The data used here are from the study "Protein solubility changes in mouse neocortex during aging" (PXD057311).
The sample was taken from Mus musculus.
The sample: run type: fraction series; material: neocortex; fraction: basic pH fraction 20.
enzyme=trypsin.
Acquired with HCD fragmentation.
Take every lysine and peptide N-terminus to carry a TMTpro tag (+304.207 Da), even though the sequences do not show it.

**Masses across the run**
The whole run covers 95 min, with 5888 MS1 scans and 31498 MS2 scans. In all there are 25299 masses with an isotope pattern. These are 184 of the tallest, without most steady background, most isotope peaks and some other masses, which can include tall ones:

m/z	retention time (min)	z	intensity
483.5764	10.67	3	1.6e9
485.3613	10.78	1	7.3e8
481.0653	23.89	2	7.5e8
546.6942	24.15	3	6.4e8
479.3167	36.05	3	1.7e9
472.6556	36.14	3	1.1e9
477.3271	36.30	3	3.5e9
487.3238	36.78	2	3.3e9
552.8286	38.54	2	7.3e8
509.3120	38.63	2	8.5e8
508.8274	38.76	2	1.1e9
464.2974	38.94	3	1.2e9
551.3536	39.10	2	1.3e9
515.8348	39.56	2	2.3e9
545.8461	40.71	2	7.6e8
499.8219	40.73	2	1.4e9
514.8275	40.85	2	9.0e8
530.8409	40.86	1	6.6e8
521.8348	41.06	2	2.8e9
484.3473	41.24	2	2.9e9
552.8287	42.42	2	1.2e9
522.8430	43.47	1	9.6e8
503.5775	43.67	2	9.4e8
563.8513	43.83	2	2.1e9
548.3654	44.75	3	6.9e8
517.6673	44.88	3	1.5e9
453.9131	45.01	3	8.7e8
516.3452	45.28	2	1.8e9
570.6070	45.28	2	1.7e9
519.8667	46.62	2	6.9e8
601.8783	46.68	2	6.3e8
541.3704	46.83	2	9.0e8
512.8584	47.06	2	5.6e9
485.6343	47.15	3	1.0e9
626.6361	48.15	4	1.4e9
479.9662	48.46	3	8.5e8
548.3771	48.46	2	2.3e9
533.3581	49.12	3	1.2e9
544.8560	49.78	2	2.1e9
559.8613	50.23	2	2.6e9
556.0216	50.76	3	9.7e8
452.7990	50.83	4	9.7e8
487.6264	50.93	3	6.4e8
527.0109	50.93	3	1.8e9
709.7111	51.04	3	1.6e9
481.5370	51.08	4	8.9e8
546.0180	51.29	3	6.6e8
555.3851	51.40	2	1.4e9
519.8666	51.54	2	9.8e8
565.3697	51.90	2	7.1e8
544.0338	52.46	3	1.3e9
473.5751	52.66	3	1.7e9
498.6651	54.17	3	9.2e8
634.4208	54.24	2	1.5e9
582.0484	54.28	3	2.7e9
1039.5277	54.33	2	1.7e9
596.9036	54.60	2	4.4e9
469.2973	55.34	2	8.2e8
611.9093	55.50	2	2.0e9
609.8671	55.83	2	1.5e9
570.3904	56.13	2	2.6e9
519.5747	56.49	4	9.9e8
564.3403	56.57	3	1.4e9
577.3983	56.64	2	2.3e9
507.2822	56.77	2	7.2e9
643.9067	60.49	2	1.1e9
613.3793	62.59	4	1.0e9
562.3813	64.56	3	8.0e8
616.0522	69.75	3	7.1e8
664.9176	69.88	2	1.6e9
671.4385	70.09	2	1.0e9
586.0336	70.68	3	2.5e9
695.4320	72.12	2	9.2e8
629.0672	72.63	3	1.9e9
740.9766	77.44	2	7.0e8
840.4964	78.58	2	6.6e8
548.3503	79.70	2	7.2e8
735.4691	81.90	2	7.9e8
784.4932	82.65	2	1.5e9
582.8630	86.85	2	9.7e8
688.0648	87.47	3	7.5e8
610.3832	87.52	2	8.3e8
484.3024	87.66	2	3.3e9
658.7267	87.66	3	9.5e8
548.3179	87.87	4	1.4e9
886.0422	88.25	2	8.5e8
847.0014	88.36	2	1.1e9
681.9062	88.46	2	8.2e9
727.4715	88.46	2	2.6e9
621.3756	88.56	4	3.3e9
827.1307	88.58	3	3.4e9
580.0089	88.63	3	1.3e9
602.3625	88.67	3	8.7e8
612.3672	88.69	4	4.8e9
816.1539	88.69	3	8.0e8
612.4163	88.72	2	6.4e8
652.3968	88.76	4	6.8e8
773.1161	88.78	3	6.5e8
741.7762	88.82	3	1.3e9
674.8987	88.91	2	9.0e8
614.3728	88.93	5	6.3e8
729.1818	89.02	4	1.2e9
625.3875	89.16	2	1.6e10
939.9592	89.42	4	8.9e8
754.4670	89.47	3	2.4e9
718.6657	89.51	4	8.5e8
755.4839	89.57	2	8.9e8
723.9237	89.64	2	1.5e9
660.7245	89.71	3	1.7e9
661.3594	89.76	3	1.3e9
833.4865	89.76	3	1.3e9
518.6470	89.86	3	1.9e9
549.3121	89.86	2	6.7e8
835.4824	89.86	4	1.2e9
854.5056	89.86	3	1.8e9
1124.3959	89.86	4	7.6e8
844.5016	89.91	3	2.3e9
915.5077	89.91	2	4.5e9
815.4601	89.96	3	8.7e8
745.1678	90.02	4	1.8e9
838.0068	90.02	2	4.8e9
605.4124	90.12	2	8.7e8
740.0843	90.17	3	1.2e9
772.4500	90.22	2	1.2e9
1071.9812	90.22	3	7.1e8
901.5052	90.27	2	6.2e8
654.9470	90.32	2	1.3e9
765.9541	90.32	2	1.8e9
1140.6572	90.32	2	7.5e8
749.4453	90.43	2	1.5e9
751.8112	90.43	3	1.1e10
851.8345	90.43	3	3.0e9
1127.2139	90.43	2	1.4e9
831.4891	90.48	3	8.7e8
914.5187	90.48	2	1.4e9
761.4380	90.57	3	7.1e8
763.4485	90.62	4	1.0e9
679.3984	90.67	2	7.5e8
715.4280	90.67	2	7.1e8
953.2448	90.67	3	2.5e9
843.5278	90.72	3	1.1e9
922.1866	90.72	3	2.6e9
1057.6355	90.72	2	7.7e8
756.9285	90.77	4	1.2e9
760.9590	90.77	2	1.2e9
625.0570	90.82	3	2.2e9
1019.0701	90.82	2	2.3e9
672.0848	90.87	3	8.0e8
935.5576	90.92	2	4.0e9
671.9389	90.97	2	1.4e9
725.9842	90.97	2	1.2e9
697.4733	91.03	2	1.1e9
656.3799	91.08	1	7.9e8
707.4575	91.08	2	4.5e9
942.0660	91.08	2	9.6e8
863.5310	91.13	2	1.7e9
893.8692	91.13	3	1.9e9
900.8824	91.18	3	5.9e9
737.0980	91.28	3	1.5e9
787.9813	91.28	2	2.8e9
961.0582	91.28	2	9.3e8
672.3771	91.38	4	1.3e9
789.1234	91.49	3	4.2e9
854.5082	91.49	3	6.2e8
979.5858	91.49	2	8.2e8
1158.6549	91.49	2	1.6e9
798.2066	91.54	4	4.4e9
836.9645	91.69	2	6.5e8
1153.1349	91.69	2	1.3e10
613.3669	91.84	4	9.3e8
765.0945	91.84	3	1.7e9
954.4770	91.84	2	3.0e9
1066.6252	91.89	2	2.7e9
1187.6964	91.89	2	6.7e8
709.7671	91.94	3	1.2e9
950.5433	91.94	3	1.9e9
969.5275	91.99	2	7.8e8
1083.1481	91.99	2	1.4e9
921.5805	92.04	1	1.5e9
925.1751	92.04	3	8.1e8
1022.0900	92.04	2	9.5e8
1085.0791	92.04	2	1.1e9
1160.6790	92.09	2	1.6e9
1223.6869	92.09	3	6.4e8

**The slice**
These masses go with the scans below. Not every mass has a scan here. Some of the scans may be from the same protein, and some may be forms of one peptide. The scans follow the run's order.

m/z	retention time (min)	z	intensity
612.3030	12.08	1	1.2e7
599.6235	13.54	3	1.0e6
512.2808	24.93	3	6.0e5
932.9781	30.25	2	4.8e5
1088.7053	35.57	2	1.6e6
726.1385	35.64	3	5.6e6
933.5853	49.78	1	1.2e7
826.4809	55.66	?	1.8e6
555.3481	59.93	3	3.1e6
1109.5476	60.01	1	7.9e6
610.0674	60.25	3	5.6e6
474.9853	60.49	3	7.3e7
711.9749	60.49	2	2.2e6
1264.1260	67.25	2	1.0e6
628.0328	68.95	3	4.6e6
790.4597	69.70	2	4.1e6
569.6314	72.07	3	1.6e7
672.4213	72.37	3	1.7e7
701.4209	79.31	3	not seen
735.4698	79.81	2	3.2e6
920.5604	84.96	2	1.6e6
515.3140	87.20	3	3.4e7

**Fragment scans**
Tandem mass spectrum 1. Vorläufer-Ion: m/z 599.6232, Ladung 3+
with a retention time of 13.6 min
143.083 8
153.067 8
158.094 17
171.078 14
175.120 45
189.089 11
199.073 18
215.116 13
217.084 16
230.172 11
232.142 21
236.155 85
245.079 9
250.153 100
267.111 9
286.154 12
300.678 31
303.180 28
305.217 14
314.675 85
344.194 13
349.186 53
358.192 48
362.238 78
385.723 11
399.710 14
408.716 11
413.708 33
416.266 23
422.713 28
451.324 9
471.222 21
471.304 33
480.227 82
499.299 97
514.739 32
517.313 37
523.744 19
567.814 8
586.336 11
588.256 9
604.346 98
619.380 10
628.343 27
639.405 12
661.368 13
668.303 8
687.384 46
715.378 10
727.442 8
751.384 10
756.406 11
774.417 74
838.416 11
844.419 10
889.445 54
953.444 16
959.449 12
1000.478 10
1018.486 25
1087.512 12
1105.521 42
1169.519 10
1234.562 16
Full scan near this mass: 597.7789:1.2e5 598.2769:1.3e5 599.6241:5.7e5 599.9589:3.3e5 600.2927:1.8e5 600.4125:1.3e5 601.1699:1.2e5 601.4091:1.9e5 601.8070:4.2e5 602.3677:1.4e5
Peaks accounted for: y1 = 175.120; y2 = 232.142; y3 = 303.180; y4 = 416.266; y5 = 517.313; y6 = 604.346; y7 = 751.384; y8 = 838.416; y9 = 953.444; y11 = 1169.519; b1 = 362.238; b2 = 499.299; b2^2 = 250.153; b3 = 628.343; b3^2 = 314.675; b4 = 715.378; b4^2 = 358.192; b5 = 844.419; b5^2 = 422.713; b6 = 959.449; b6^2 = 480.227; b7^2 = 523.744; y1-NH3 = 158.094; y2-NH3 = 215.116; y3-NH3 = 286.154; y6-H2O = 586.336; y8-CH4SO = 774.417; y9-CH4SO = 889.445; y10-CH4SO = 1018.486; y11-CH4SO = 1105.521; y12-CH4SO = 1234.562; b4-H2O^2 = 349.186; b5-H2O^2 = 413.708; b6-H2O^2 = 471.222; b7-H2O^2 = 514.739; b8-H2O^2 = 588.256; a2 = 471.304; a4 = 687.384; int(ST-H2O) = 171.078; int(ST) = 189.089; int(ES-H2O) = 199.073; int(ES) = 217.084; int(ED) = 245.079; int(HE) = 267.111; intact tag = 305.217
Proposed sequence: GHESEDSM(ox)STLAGR (99%)

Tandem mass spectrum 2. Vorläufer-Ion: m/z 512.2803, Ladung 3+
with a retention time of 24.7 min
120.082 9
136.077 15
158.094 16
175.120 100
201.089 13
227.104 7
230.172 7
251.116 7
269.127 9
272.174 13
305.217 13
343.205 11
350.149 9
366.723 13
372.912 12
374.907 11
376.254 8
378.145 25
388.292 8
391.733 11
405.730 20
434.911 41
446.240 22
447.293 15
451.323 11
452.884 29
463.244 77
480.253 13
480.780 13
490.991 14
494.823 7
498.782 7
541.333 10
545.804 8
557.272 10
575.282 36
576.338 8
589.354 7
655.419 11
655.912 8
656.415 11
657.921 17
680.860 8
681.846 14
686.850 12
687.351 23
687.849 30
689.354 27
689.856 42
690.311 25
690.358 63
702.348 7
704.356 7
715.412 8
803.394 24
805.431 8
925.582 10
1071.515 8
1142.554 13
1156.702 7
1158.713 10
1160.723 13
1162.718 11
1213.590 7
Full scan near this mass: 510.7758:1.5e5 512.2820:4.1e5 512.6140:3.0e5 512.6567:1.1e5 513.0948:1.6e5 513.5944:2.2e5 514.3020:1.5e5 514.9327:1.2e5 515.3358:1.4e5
Peaks accounted for: y1 = 175.120; y4 = 446.240; y5 = 575.282; y6 = 690.311; y7 = 803.394; y8^2 = 480.253; b1 = 376.254; b2 = 447.293; b3 = 576.338; b4^2 = 366.723; b6^2 = 480.780; b10^2 = 680.860; y1-NH3 = 158.094; y5-H2O = 557.272; y9-NH3 = 1071.515; y10-NH3 = 1142.554; b4-NH3 = 715.412; intact tag = 305.217
Proposed sequence: AAERIDEAAER (99%)

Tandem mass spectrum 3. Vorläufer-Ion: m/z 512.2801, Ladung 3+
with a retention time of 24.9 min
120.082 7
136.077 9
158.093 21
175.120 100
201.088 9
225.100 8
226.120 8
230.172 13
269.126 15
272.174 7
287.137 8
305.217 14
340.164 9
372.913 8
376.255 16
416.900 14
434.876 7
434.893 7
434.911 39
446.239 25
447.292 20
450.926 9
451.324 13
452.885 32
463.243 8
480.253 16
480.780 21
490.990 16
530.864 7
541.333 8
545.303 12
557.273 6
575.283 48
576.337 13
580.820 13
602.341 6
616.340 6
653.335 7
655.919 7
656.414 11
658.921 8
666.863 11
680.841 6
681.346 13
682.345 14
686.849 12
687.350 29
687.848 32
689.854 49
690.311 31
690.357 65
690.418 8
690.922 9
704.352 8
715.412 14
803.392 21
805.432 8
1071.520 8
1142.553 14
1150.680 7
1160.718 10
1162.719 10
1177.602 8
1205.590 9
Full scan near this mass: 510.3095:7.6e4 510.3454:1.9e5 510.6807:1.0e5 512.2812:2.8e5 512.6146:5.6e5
The same precursor as scan 2 and at about the same time. Recurring here: that scan's b3, b6^2, y1, y4, y5, y6, y7 and y8^2.
Peaks accounted for: y1 = 175.120; y4 = 446.239; y5 = 575.283; y6 = 690.311; y7 = 803.392; y8^2 = 480.253; b1 = 376.255; b2 = 447.292; b3 = 576.337; b6^2 = 480.780; b7^2 = 545.303; b8^2 = 580.820; b9^2 = 616.340; y1-NH3 = 158.093; y2-NH3 = 287.137; y5-H2O = 557.273; y9-NH3 = 1071.520; y10-NH3 = 1142.553; b4-NH3 = 715.412; int(AE) = 201.088; intact tag = 305.217
Proposed sequence: AAERIDEAAER (99%)

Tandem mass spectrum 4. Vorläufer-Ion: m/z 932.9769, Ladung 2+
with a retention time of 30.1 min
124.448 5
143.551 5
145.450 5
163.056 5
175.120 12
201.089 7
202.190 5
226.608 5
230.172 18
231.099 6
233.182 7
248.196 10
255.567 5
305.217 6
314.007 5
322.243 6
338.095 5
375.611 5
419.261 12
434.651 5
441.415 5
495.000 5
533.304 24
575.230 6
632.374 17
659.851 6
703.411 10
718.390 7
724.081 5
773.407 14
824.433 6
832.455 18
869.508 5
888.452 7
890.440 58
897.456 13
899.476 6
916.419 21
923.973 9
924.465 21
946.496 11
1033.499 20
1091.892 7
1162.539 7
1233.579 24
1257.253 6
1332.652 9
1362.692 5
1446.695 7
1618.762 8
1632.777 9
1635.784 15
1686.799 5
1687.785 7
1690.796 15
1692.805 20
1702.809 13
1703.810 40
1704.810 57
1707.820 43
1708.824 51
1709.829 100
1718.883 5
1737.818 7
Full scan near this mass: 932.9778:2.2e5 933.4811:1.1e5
Peaks accounted for: y9 = 1033.499; y10 = 1162.539; y11 = 1233.579; y12 = 1332.652; y13 = 1446.695; b1 = 419.261; b2 = 533.304; b3 = 632.374; b4 = 703.411; b5 = 832.455; b6 = 946.496; b11^2 = 773.407; b13^2 = 888.452; y2-H2O = 201.089; parent-H2O^2 = 923.973; parent-NH3^2 = 924.465; intact tag = 305.217
Proposed sequence: NNVAENQSRVETEA (99%)

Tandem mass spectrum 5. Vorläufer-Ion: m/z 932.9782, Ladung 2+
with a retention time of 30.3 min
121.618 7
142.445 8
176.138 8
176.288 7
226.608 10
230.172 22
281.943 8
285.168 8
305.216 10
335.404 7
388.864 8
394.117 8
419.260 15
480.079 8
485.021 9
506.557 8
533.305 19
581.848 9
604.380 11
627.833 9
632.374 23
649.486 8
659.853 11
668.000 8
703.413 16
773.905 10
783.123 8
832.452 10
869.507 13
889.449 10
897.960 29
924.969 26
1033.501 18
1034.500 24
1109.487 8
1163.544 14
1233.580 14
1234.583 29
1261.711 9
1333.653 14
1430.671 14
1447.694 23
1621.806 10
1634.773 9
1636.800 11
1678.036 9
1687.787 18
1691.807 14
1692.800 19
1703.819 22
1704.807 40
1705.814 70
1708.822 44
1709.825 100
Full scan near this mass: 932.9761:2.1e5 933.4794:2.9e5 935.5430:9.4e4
Same precursor as scan 4 and at about the same time. The peaks in common include scan 4's b1, b2, b3, b4, b5, y9 and y11.
Peaks accounted for: y9 = 1033.501; y11 = 1233.580; b1 = 419.260; b2 = 533.305; b3 = 632.374; b4 = 703.413; b5 = 832.452; a3 = 604.380; intact tag = 305.216
Proposed sequence: NNVAENQSRVETEA (90%)

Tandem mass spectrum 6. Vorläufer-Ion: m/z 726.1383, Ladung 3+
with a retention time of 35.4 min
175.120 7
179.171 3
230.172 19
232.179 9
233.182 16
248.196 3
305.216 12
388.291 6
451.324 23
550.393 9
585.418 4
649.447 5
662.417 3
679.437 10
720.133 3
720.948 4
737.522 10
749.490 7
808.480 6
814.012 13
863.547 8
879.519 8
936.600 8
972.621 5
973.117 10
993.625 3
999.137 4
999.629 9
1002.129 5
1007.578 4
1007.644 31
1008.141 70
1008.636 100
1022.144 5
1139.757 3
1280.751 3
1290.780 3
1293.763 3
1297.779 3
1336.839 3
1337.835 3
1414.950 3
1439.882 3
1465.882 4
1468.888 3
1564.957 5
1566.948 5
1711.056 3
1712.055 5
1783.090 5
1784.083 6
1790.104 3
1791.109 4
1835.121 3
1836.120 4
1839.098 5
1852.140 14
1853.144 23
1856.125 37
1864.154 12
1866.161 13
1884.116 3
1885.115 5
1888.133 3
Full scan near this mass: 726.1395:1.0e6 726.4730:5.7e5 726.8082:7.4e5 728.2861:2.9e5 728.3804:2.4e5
Peaks accounted for: y1 = 451.324; y2 = 550.393; y3 = 679.437; y4 = 808.480; y5 = 879.519; y6 = 1007.578; y7 = 1439.882; b1 = 737.522; b2^2 = 585.418; b3^2 = 649.447; b5^2 = 749.490; b6^2 = 814.012; b7^2 = 863.547; parent-H2O^3 = 720.133; intact tag = 305.216
Proposed sequence: KKQAEEVK (99%)

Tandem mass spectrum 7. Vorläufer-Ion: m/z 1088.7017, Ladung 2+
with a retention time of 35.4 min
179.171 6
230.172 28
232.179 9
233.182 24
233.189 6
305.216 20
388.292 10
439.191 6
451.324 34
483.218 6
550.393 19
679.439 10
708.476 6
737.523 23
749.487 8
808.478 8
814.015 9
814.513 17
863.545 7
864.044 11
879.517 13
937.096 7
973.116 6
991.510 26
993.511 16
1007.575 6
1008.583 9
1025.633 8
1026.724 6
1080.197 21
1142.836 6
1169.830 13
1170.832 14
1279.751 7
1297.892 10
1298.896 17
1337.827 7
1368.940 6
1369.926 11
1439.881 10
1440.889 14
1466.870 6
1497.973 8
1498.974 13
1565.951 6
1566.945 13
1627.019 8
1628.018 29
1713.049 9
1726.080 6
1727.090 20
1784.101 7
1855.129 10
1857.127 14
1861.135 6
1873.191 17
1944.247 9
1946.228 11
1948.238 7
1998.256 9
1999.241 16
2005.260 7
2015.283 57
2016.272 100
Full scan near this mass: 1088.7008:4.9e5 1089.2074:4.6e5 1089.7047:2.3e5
Same neutral mass as scan 6, at another charge and at about the same time. Shared peaks include scan 6's b7^2, y1, y2, y3, y4, y5, y6 and y7.
Peaks accounted for: y1 = 451.324; y2 = 550.393; y3 = 679.439; y4 = 808.478; y5 = 879.517; y6 = 1007.575; y7 = 1439.881; b1 = 737.523; b2 = 1169.830; b3 = 1297.892; b4 = 1368.940; b5 = 1497.973; b5^2 = 749.487; b6 = 1627.019; b6^2 = 814.015; b7 = 1726.080; b7^2 = 863.545; parent-NH3^2 = 1080.197; intact tag = 305.216; b6^2 M+1 = 814.513; b7^2 M+1 = 864.044; b2 M+1 = 1170.832; y7 M+1 = 1440.889; b5 M+1 = 1498.974
Proposed sequence: KKQAEEVK (99%)

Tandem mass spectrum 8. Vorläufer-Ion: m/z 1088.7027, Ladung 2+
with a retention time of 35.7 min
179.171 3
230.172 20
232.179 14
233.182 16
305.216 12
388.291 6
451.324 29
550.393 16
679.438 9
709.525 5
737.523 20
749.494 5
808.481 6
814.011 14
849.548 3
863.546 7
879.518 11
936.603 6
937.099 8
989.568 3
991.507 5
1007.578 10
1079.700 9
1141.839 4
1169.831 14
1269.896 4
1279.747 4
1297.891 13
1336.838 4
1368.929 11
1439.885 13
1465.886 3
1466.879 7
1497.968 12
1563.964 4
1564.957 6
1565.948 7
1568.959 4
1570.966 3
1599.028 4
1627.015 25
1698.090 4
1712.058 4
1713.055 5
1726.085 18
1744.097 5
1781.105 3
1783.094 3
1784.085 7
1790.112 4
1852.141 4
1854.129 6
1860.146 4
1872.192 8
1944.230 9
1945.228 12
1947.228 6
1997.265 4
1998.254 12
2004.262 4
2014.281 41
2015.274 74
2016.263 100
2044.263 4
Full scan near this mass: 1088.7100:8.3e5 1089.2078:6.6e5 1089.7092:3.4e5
The same precursor as scan 7 and at about the same time. Recurring here: scan 7's b7^2, y1, y2, y3, y4, y5, y6 and y7.
Peaks accounted for: y1 = 451.324; y2 = 550.393; y3 = 679.438; y4 = 808.481; y5 = 879.518; y6 = 1007.578; y7 = 1439.885; b1 = 737.523; b2 = 1169.831; b3 = 1297.891; b4 = 1368.929; b5 = 1497.968; b5^2 = 749.494; b6 = 1627.015; b6^2 = 814.011; b7 = 1726.085; b7^2 = 863.546; y6-H2O = 989.568; a1 = 709.525; a2 = 1141.839; a3 = 1269.896; a6 = 1599.028; a7 = 1698.090; parent-H2O^2 = 1079.700; intact tag = 305.216
Proposed sequence: KKQAEEVK (99%)

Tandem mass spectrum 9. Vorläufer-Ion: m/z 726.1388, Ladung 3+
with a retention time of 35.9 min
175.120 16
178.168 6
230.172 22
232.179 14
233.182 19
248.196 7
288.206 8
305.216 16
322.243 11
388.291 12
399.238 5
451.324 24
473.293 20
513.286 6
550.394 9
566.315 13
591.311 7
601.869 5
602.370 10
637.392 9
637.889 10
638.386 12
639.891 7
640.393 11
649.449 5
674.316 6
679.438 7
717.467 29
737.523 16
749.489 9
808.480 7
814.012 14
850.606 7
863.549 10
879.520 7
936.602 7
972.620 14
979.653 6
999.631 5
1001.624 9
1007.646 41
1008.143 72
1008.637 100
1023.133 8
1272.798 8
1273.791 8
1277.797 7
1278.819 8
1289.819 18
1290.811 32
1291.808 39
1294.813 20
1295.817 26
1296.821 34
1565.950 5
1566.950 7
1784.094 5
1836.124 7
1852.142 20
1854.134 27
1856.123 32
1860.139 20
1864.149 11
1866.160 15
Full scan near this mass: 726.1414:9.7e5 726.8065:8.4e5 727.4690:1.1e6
Same precursor as scan 6. Shared peaks include scan 6's b5^2, b6^2, b7^2, y1, y2, y3, y4 and y5.
Peaks accounted for: y1 = 451.324; y2 = 550.394; y3 = 679.438; y4 = 808.480; y5 = 879.520; b1 = 737.523; b3^2 = 649.449; b5^2 = 749.489; b6^2 = 814.012; b7^2 = 863.549; intact tag = 305.216
Proposed sequence: KKQAEEVK (90%)

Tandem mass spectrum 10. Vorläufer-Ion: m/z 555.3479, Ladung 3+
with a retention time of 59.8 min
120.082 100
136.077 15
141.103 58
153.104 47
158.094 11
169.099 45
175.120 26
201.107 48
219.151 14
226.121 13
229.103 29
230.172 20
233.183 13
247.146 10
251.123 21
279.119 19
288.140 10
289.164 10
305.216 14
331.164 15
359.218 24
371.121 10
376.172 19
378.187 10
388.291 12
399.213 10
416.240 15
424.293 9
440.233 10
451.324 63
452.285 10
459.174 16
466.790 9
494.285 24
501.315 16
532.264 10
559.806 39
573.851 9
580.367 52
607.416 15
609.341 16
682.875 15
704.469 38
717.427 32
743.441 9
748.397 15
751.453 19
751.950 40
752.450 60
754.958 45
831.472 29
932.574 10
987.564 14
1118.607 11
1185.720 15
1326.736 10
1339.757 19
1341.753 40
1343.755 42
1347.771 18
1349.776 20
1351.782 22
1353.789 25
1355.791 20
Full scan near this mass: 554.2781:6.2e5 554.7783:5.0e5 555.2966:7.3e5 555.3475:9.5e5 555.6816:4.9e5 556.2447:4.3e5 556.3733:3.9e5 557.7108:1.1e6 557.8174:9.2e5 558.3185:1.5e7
Peaks accounted for: y1 = 451.324; y3 = 607.416; y4 = 704.469; y8^2 = 573.851; b2-NH3 = 501.315; F immonium = 120.082; intact tag = 305.216
Proposed sequence: GRPPTFPGVK (90%)

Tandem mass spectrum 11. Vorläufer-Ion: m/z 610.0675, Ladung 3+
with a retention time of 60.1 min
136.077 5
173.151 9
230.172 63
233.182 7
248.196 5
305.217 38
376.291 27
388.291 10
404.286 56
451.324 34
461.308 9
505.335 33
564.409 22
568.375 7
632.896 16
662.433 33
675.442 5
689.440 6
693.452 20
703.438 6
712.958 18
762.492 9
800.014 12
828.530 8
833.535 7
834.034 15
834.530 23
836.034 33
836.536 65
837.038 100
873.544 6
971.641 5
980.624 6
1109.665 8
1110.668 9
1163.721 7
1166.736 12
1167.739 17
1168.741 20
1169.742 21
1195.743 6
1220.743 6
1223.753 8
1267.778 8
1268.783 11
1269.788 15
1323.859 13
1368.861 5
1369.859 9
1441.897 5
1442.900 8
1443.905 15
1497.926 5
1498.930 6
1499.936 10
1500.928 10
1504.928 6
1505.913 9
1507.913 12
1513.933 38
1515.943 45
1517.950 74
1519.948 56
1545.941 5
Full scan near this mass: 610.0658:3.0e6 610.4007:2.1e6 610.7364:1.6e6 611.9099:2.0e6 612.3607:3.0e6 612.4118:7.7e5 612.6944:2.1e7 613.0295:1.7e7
Peaks accounted for: y1 = 451.324; y2 = 564.409; y3 = 693.452; y6 = 1323.859; y6^2 = 662.433; y7^2 = 712.958; b1 = 404.286; b2 = 505.335; b4 = 703.438; b5^2 = 568.375; b6^2 = 632.896; b7^2 = 689.440; y3-H2O = 675.442; a1 = 376.291; int(PTKEL) = 873.544; intact tag = 305.217
Proposed sequence: VTPTKELK (99%)

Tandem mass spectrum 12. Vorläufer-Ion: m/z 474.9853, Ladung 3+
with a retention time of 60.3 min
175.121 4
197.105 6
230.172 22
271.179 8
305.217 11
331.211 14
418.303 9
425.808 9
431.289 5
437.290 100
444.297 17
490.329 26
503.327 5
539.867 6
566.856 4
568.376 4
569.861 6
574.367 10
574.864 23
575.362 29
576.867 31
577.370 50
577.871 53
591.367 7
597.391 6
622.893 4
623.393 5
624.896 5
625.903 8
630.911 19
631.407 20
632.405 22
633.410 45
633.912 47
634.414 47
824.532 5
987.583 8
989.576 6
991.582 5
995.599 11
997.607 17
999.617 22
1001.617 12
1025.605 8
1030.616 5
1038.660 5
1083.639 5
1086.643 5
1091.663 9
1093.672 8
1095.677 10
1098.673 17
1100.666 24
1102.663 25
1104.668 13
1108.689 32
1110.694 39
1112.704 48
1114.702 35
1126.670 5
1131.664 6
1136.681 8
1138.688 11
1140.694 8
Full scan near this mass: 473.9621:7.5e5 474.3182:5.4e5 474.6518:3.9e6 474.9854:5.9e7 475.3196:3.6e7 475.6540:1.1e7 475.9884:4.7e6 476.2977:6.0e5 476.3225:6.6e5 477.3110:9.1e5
Peaks accounted for: y4 = 444.297; y6^2 = 503.327; b1 = 418.303; b2^2 = 425.808; b3^2 = 490.329; b4^2 = 539.867; b5^2 = 568.376; y2-NH3 = 271.179; intact tag = 305.217
Proposed sequence: LKEVGRI (90%)

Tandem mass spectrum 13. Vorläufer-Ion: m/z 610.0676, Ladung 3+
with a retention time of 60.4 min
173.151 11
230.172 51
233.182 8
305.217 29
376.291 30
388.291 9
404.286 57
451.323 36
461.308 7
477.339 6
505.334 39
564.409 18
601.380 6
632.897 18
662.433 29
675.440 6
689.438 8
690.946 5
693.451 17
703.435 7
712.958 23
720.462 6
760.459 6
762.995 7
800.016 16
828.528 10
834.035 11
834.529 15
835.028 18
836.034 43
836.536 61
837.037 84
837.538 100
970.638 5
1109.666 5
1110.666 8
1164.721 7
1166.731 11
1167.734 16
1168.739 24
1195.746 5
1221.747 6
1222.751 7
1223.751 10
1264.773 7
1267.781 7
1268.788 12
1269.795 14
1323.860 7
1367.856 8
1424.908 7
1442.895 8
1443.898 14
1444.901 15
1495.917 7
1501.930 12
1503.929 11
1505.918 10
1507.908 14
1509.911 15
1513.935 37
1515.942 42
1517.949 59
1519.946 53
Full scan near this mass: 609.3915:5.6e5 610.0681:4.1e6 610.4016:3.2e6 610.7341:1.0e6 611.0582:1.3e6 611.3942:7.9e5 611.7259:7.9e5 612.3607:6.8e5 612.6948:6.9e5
The same precursor as scan 11 and at about the same time. Recurring here: that scan's b6^2, b7^2, y1, y2, y3, y6, y6^2 and y7^2.
Peaks accounted for: y1 = 451.323; y2 = 564.409; y3 = 693.451; y6 = 1323.860; y6^2 = 662.433; y7 = 1424.908; y7^2 = 712.958; b1 = 404.286; b2 = 505.334; b4 = 703.435; b6^2 = 632.897; b7^2 = 689.438; y3-H2O = 675.440; a1 = 376.291; a2 = 477.339; int(PTKE) = 760.459; intact tag = 305.217
Proposed sequence: VTPTKELK (99%)

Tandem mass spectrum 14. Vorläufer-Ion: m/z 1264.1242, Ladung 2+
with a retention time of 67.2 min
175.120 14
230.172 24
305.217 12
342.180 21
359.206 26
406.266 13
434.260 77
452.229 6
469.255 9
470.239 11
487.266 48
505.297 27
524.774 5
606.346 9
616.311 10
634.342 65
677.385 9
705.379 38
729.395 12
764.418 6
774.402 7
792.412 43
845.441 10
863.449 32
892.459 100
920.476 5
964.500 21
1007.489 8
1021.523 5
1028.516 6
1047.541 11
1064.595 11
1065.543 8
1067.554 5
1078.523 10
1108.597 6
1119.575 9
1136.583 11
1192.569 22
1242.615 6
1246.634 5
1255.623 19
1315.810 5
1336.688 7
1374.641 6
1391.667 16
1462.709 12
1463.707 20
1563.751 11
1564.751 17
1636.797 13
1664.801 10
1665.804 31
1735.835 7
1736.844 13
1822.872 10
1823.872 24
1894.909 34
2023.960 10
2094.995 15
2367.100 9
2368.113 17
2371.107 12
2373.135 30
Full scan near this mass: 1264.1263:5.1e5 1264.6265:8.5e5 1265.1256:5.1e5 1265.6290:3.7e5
Peaks accounted for: y1 = 175.120; y3 = 359.206; y4 = 487.266; y5 = 616.311; y6 = 729.395; y7 = 892.459; y8 = 1007.489; y9 = 1078.523; y11 = 1192.569; y13 = 1391.667; y14 = 1462.709; y15 = 1563.751; y16 = 1664.801; y17 = 1735.835; y18 = 1822.872; b1 = 434.260; b2 = 505.297; b3 = 634.342; b4 = 705.379; b5 = 792.412; b6 = 863.449; b7 = 964.500; b8 = 1065.543; b9 = 1136.583; y3-NH3 = 342.180; y4-H2O = 469.255; y4-NH3 = 470.239; y13-NH3 = 1374.641; b5-H2O = 774.402; b6-H2O = 845.441; b8-H2O = 1047.541; b10-H2O = 1246.634; b17-NH3 = 1894.909; b18-NH3 = 2023.960; a1 = 406.266; a3 = 606.346; a4 = 677.385; a5 = 764.418; parent-NH3^2 = 1255.623; intact tag = 305.217; y14 M+1 = 1463.707; y15 M+1 = 1564.751; y17 M+1 = 1736.844
Proposed sequence: EAEASATTAQAGGADYLEQPSR (99%)

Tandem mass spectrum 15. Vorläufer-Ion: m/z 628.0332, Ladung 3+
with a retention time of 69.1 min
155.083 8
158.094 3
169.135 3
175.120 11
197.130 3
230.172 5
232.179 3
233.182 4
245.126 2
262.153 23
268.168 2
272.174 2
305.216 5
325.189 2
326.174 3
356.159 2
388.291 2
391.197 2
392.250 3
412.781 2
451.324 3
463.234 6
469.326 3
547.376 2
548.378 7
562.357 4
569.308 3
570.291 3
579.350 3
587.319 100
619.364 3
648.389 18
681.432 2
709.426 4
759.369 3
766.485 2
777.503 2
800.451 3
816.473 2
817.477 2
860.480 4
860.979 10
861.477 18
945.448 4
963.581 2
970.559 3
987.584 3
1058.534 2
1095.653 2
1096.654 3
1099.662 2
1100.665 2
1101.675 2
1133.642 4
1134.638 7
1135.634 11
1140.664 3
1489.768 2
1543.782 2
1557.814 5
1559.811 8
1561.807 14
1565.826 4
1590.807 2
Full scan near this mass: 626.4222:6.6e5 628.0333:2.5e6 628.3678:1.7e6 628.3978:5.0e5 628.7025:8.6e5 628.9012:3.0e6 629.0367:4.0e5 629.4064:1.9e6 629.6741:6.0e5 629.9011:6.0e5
Peaks accounted for: y1 = 175.120; y2 = 262.153; y3 = 391.197; y5 = 587.319; y7 = 759.369; y8 = 945.448; y9 = 1058.534; b1 = 392.250; b2^2 = 412.781; b3^2 = 469.326; b6^2 = 648.389; y1-NH3 = 158.094; y2-NH3 = 245.126; y5-H2O = 569.308; y5-NH3 = 570.291; int(PV-CO) = 169.135; int(PV) = 197.130; int(PVE) = 326.174; intact tag = 305.216
Proposed sequence: SKLWGDPVESR (99%)

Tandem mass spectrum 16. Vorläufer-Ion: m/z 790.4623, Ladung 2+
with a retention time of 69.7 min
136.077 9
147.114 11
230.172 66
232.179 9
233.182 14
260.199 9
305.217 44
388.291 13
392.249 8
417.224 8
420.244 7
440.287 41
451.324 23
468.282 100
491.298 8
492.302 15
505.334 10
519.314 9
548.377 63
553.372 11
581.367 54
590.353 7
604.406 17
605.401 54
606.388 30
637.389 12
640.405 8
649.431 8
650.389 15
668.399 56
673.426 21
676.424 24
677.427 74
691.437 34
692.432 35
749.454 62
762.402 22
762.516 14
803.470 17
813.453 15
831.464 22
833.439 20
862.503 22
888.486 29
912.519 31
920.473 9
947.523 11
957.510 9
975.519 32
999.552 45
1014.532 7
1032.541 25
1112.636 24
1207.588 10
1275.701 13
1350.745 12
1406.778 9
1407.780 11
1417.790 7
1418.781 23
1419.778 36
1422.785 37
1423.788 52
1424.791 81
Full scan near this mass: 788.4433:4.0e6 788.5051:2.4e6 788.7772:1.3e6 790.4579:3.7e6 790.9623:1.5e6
Peaks accounted for: y1 = 451.324; y2 = 548.377; y3 = 605.401; y4 = 692.432; y5 = 749.454; y6 = 912.519; y7 = 999.552; y8 = 1112.636; b1 = 468.282; b2 = 581.367; b3 = 668.399; b4 = 831.464; b5 = 888.486; b6 = 975.519; b7 = 1032.541; b3-H2O = 650.389; b4-H2O = 813.453; b6-H2O = 957.510; b7-H2O = 1014.532; a1 = 440.287; a2 = 553.372; a3 = 640.405; a4 = 803.470; a6 = 947.523; Y immonium = 136.077; intact tag = 305.217
Proposed sequence: YLSYGSGPK (99%)

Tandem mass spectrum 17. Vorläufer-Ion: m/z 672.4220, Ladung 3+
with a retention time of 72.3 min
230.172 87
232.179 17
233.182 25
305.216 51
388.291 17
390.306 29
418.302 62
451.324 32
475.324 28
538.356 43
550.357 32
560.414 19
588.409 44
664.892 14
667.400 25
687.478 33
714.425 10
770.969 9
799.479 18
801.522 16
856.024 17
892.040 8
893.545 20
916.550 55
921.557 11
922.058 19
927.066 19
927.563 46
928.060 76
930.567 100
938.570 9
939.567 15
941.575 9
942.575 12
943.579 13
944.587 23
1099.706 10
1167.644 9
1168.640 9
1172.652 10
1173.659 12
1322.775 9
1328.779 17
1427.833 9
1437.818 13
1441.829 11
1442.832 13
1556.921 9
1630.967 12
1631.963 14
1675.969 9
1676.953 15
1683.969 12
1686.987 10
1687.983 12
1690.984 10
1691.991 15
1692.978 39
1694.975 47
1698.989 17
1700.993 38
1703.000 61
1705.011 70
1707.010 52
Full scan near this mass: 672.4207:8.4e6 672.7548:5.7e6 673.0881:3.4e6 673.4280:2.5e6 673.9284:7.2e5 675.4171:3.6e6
Peaks accounted for: y1 = 451.324; y2 = 538.356; y3 = 667.400; y4 = 1099.706; y4^2 = 550.357; y6 = 1328.779; y6^2 = 664.892; y7^2 = 714.425; y8^2 = 770.969; y9^2 = 799.479; b1 = 418.302; b2 = 475.324; b3 = 588.409; b4 = 687.478; b5 = 801.522; b6 = 916.550; a1 = 390.306; a3 = 560.414; intact tag = 305.216
Proposed sequence: LGLVNDKESK (99%)

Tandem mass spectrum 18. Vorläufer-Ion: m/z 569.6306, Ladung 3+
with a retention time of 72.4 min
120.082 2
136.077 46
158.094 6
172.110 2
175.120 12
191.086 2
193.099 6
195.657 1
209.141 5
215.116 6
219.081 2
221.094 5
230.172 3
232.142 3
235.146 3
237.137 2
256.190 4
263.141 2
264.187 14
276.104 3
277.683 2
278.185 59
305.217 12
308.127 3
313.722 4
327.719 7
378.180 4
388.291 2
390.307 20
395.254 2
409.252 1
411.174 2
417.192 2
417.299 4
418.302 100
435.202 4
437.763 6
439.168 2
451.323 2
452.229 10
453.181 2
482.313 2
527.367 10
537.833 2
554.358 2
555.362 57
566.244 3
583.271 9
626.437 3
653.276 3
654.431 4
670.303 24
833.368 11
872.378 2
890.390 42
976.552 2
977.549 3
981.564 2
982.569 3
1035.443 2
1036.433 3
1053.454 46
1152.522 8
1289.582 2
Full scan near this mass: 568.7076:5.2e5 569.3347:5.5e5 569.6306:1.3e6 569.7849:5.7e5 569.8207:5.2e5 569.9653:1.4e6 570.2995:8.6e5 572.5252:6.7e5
Peaks accounted for: y1 = 175.120; y2 = 232.142; y4 = 452.229; y5 = 583.271; y6 = 670.303; y7 = 833.368; y7^2 = 417.192; y8 = 890.390; y9 = 1053.454; y10 = 1152.522; y11 = 1289.582; b1 = 418.302; b2 = 555.362; b2^2 = 278.185; b3 = 654.431; b3^2 = 327.719; b4^2 = 409.252; b5^2 = 437.763; y1-NH3 = 158.094; y2-NH3 = 215.116; y3-NH3 = 378.180; y4-NH3 = 435.202; y5-NH3 = 566.244; y6-NH3 = 653.276; y8-H2O = 872.378; y9-H2O = 1035.443; y9-NH3 = 1036.433; a1 = 390.307; a2 = 527.367; a3 = 626.437; int(SM-CO) = 191.086; int(YG-CO) = 193.099; int(HV-CO) = 209.141; int(SM) = 219.081; int(YG) = 221.094; int(VY-CO) = 235.146; int(HV) = 237.137; int(VY) = 263.141; int(SMG) = 276.104; int(GYS) = 308.127; int(GYSM) = 439.168; Y immonium = 136.077; intact tag = 305.217
Proposed sequence: IHVYGYSMGYGR (99%)

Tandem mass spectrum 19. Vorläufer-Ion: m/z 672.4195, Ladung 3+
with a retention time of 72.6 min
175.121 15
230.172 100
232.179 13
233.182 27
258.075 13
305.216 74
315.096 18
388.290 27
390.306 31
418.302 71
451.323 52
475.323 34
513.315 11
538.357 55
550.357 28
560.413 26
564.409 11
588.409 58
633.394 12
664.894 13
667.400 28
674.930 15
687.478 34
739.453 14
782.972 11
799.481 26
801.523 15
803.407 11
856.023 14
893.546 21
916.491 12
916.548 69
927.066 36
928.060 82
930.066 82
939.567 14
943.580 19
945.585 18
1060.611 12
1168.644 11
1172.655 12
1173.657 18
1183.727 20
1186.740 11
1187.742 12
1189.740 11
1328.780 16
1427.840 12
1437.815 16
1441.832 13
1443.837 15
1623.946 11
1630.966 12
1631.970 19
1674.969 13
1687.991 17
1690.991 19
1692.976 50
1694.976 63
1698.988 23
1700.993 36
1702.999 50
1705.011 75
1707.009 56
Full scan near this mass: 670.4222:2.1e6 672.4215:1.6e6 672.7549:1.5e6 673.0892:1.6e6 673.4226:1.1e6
The same precursor as scan 17 and at about the same time. Recurring here: scan 17's b6, y1, y2, y3, y4^2, y6, y6^2 and y9^2.
Peaks accounted for: y1 = 451.323; y2 = 538.357; y3 = 667.400; y4^2 = 550.357; y6 = 1328.780; y6^2 = 664.894; y7 = 1427.840; y9^2 = 799.481; b1 = 418.302; b2 = 475.323; b3 = 588.409; b4 = 687.478; b5 = 801.523; b6 = 916.548; b7^2 = 674.930; b8^2 = 739.453; b9^2 = 782.972; a1 = 390.306; a3 = 560.413; intact tag = 305.216
Proposed sequence: LGLVNDKESK (99%)

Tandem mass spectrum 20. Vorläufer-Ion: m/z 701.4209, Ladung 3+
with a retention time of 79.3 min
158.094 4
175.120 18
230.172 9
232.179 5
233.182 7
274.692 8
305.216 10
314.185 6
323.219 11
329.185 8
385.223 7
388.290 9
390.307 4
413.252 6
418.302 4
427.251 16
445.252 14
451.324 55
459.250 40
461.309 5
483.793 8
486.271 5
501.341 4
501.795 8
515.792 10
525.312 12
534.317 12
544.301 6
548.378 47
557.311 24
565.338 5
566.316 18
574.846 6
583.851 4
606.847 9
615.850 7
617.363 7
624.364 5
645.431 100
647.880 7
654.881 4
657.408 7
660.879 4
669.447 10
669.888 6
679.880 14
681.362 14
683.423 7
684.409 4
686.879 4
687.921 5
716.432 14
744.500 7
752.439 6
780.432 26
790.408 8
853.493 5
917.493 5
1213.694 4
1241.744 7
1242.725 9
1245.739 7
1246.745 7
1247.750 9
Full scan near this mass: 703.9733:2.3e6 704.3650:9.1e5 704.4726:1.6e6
Peaks accounted for: y1 = 451.324; y2 = 548.378; y2^2 = 274.692; y3 = 645.431; y3^2 = 323.219; y4 = 744.500; b3 = 681.362; b4 = 780.432; b5 = 917.493; b5^2 = 459.250; b6^2 = 515.792; b7^2 = 566.316; b8^2 = 615.850; b9^2 = 679.880; b3-CH4SO = 617.363; b4-CH4SO = 716.432; b5-CH4SO = 853.493; b7-H2O^2 = 557.311; b8-H2O^2 = 606.847; a2 = 525.312; a4 = 752.439; int(TVQ) = 329.185; intact tag = 305.216
Proposed sequence: TM(ox)QVHLTVQVPPK (99%)

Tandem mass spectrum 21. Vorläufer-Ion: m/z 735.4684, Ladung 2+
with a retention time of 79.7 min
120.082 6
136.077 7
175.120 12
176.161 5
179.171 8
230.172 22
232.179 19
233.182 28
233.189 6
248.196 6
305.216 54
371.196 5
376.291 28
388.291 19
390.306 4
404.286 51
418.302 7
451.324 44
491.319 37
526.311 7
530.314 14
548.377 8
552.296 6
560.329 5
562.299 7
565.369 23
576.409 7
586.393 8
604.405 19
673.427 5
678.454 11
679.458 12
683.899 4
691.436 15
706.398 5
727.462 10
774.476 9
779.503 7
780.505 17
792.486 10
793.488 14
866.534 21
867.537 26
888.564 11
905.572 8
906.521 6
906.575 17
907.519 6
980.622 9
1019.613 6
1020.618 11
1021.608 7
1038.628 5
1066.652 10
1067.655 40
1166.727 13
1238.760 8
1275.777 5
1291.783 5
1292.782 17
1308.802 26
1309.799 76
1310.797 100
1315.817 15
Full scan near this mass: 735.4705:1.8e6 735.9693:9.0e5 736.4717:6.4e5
Peaks accounted for: y1 = 451.324; y2 = 565.369; y3 = 678.454; y4 = 779.503; y5 = 866.534; y7 = 1066.652; b1 = 404.286; b2 = 491.319; b3 = 604.405; b4 = 691.436; b5 = 792.486; b6 = 905.572; b7 = 1019.613; b3-H2O = 586.393; b4-H2O = 673.427; b5-H2O = 774.476; a1 = 376.291; a3 = 576.409; intact tag = 305.216
Proposed sequence: VSISTLNK (99%)

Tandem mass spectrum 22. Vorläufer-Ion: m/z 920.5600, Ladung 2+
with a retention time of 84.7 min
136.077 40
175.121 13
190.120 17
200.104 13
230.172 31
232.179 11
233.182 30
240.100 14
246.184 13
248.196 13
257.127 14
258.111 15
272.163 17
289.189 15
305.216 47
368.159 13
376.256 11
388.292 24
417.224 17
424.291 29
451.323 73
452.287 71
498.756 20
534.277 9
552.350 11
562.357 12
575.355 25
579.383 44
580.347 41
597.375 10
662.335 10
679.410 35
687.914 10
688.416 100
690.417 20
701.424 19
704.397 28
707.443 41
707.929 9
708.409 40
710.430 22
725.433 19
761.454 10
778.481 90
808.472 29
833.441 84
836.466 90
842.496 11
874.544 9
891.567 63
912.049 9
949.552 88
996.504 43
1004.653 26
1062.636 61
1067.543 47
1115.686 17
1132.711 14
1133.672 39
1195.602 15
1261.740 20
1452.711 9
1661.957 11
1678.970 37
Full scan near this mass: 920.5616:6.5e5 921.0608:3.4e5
Peaks accounted for: y1 = 451.323; y2 = 579.383; y3 = 707.443; y4 = 778.481; y5 = 891.567; y6 = 1004.653; y7 = 1132.711; b1 = 452.287; b2 = 580.347; b3 = 708.409; b4 = 836.466; b5 = 949.552; b6 = 1062.636; b7 = 1133.672; b8 = 1261.740; y2-NH3 = 562.357; y3-NH3 = 690.417; y4-NH3 = 761.454; y5-NH3 = 874.544; y7-NH3 = 1115.686; a1 = 424.291; a2 = 552.350; a4 = 808.472; parent-NH3^2 = 912.049; int(AQ) = 200.104; int(QQ) = 257.127; intact tag = 305.216
Proposed sequence: FQQQILAQQK (99%)

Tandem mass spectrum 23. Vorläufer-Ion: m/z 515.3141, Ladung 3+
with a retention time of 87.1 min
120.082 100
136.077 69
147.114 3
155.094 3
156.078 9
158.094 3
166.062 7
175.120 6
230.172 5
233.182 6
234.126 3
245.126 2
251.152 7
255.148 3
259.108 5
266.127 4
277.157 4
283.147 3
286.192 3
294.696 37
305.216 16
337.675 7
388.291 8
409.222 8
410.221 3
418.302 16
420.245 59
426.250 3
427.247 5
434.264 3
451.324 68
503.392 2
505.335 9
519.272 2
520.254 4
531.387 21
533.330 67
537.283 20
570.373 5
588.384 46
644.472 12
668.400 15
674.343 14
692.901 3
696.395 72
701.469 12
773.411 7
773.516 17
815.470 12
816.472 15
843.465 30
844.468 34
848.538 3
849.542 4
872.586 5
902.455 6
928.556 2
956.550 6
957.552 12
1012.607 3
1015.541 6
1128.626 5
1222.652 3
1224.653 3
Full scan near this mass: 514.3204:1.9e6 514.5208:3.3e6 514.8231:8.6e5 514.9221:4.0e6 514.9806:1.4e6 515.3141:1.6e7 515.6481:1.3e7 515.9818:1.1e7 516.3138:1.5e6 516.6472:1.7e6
Peaks accounted for: y1 = 451.324; y2 = 588.384; y2^2 = 294.696; y3 = 701.469; y4 = 848.538; b1 = 420.245; b2 = 533.330; b3 = 696.395; b4 = 843.465; b5 = 956.550; y2-H2O = 570.373; a2 = 505.335; a3 = 668.400; a4 = 815.470; a5 = 928.556; int(LH) = 251.152; int(IY) = 277.157; F immonium = 120.082; Y immonium = 136.077; intact tag = 305.216
Proposed sequence: DIYFLHK (99%)
Likely also present: LILEVHQFSR [z=3] - y1 = 175.120; y3 = 409.222; b2 = 531.387; y4 = 537.283; b3 = 644.472; y5 = 674.343; y6 = 773.411; b4 = 773.516; b5 = 872.586; y7 = 902.455; y8 = 1015.541; y9 = 1128.626

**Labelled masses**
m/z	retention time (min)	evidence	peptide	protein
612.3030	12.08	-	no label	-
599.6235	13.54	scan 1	GHESEDSM(ox)STLAGR	Neo1
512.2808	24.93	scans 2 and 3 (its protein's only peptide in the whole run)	AAERIDEAAER	Pm20d2 (rests on one peptide)
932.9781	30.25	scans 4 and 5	NNVAENQSRVETEA	Fkbp4
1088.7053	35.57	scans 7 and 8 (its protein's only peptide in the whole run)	KKQAEEVK	Efhd2 (rests on one peptide)
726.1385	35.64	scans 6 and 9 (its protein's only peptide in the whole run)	KKQAEEVK	Efhd2 (rests on one peptide)
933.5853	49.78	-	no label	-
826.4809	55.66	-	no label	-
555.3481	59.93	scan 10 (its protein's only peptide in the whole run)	GRPPTFPGVK	Kmt2a (rests on one peptide)
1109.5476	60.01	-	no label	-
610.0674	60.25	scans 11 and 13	VTPTKELK	Amph
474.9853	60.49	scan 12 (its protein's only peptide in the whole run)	LKEVGRI	Etfb (rests on one peptide)
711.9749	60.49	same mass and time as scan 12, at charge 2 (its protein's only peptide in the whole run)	LKEVGRI	Etfb (rests on one peptide)
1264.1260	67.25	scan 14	EAEASATTAQAGGADYLEQPSR	Usp25
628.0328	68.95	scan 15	SKLWGDPVESR	Shank3
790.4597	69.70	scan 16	YLSYGSGPK	Usp25
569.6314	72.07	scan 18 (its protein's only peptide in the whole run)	IHVYGYSMGYGR	Phpt1 (rests on one peptide)
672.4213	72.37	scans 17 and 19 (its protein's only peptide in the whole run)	LGLVNDKESK	Upf2 (rests on one peptide)
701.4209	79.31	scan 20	TM(ox)QVHLTVQVPPK	Negr1
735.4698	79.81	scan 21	VSISTLNK	Negr1
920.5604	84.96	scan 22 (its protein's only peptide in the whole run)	FQQQILAQQK	Taok3 (rests on one peptide)
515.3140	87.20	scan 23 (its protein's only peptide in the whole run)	DIYFLHK	Rasgef1a (rests on one peptide)

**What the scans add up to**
- Scans 14 and 16: 2 peptides of Ubiquitin carboxyl-terminal hydrolase 25 (Usp25, P57080). These scans cover residues 436-444 and 725-746 of its 1055 residues.
- Scans 20 and 21: 2 peptides of Neuronal growth regulator 1 (Negr1, Q80Z24). These scans cover residues 85-92 and 122-134 of its 348 residues.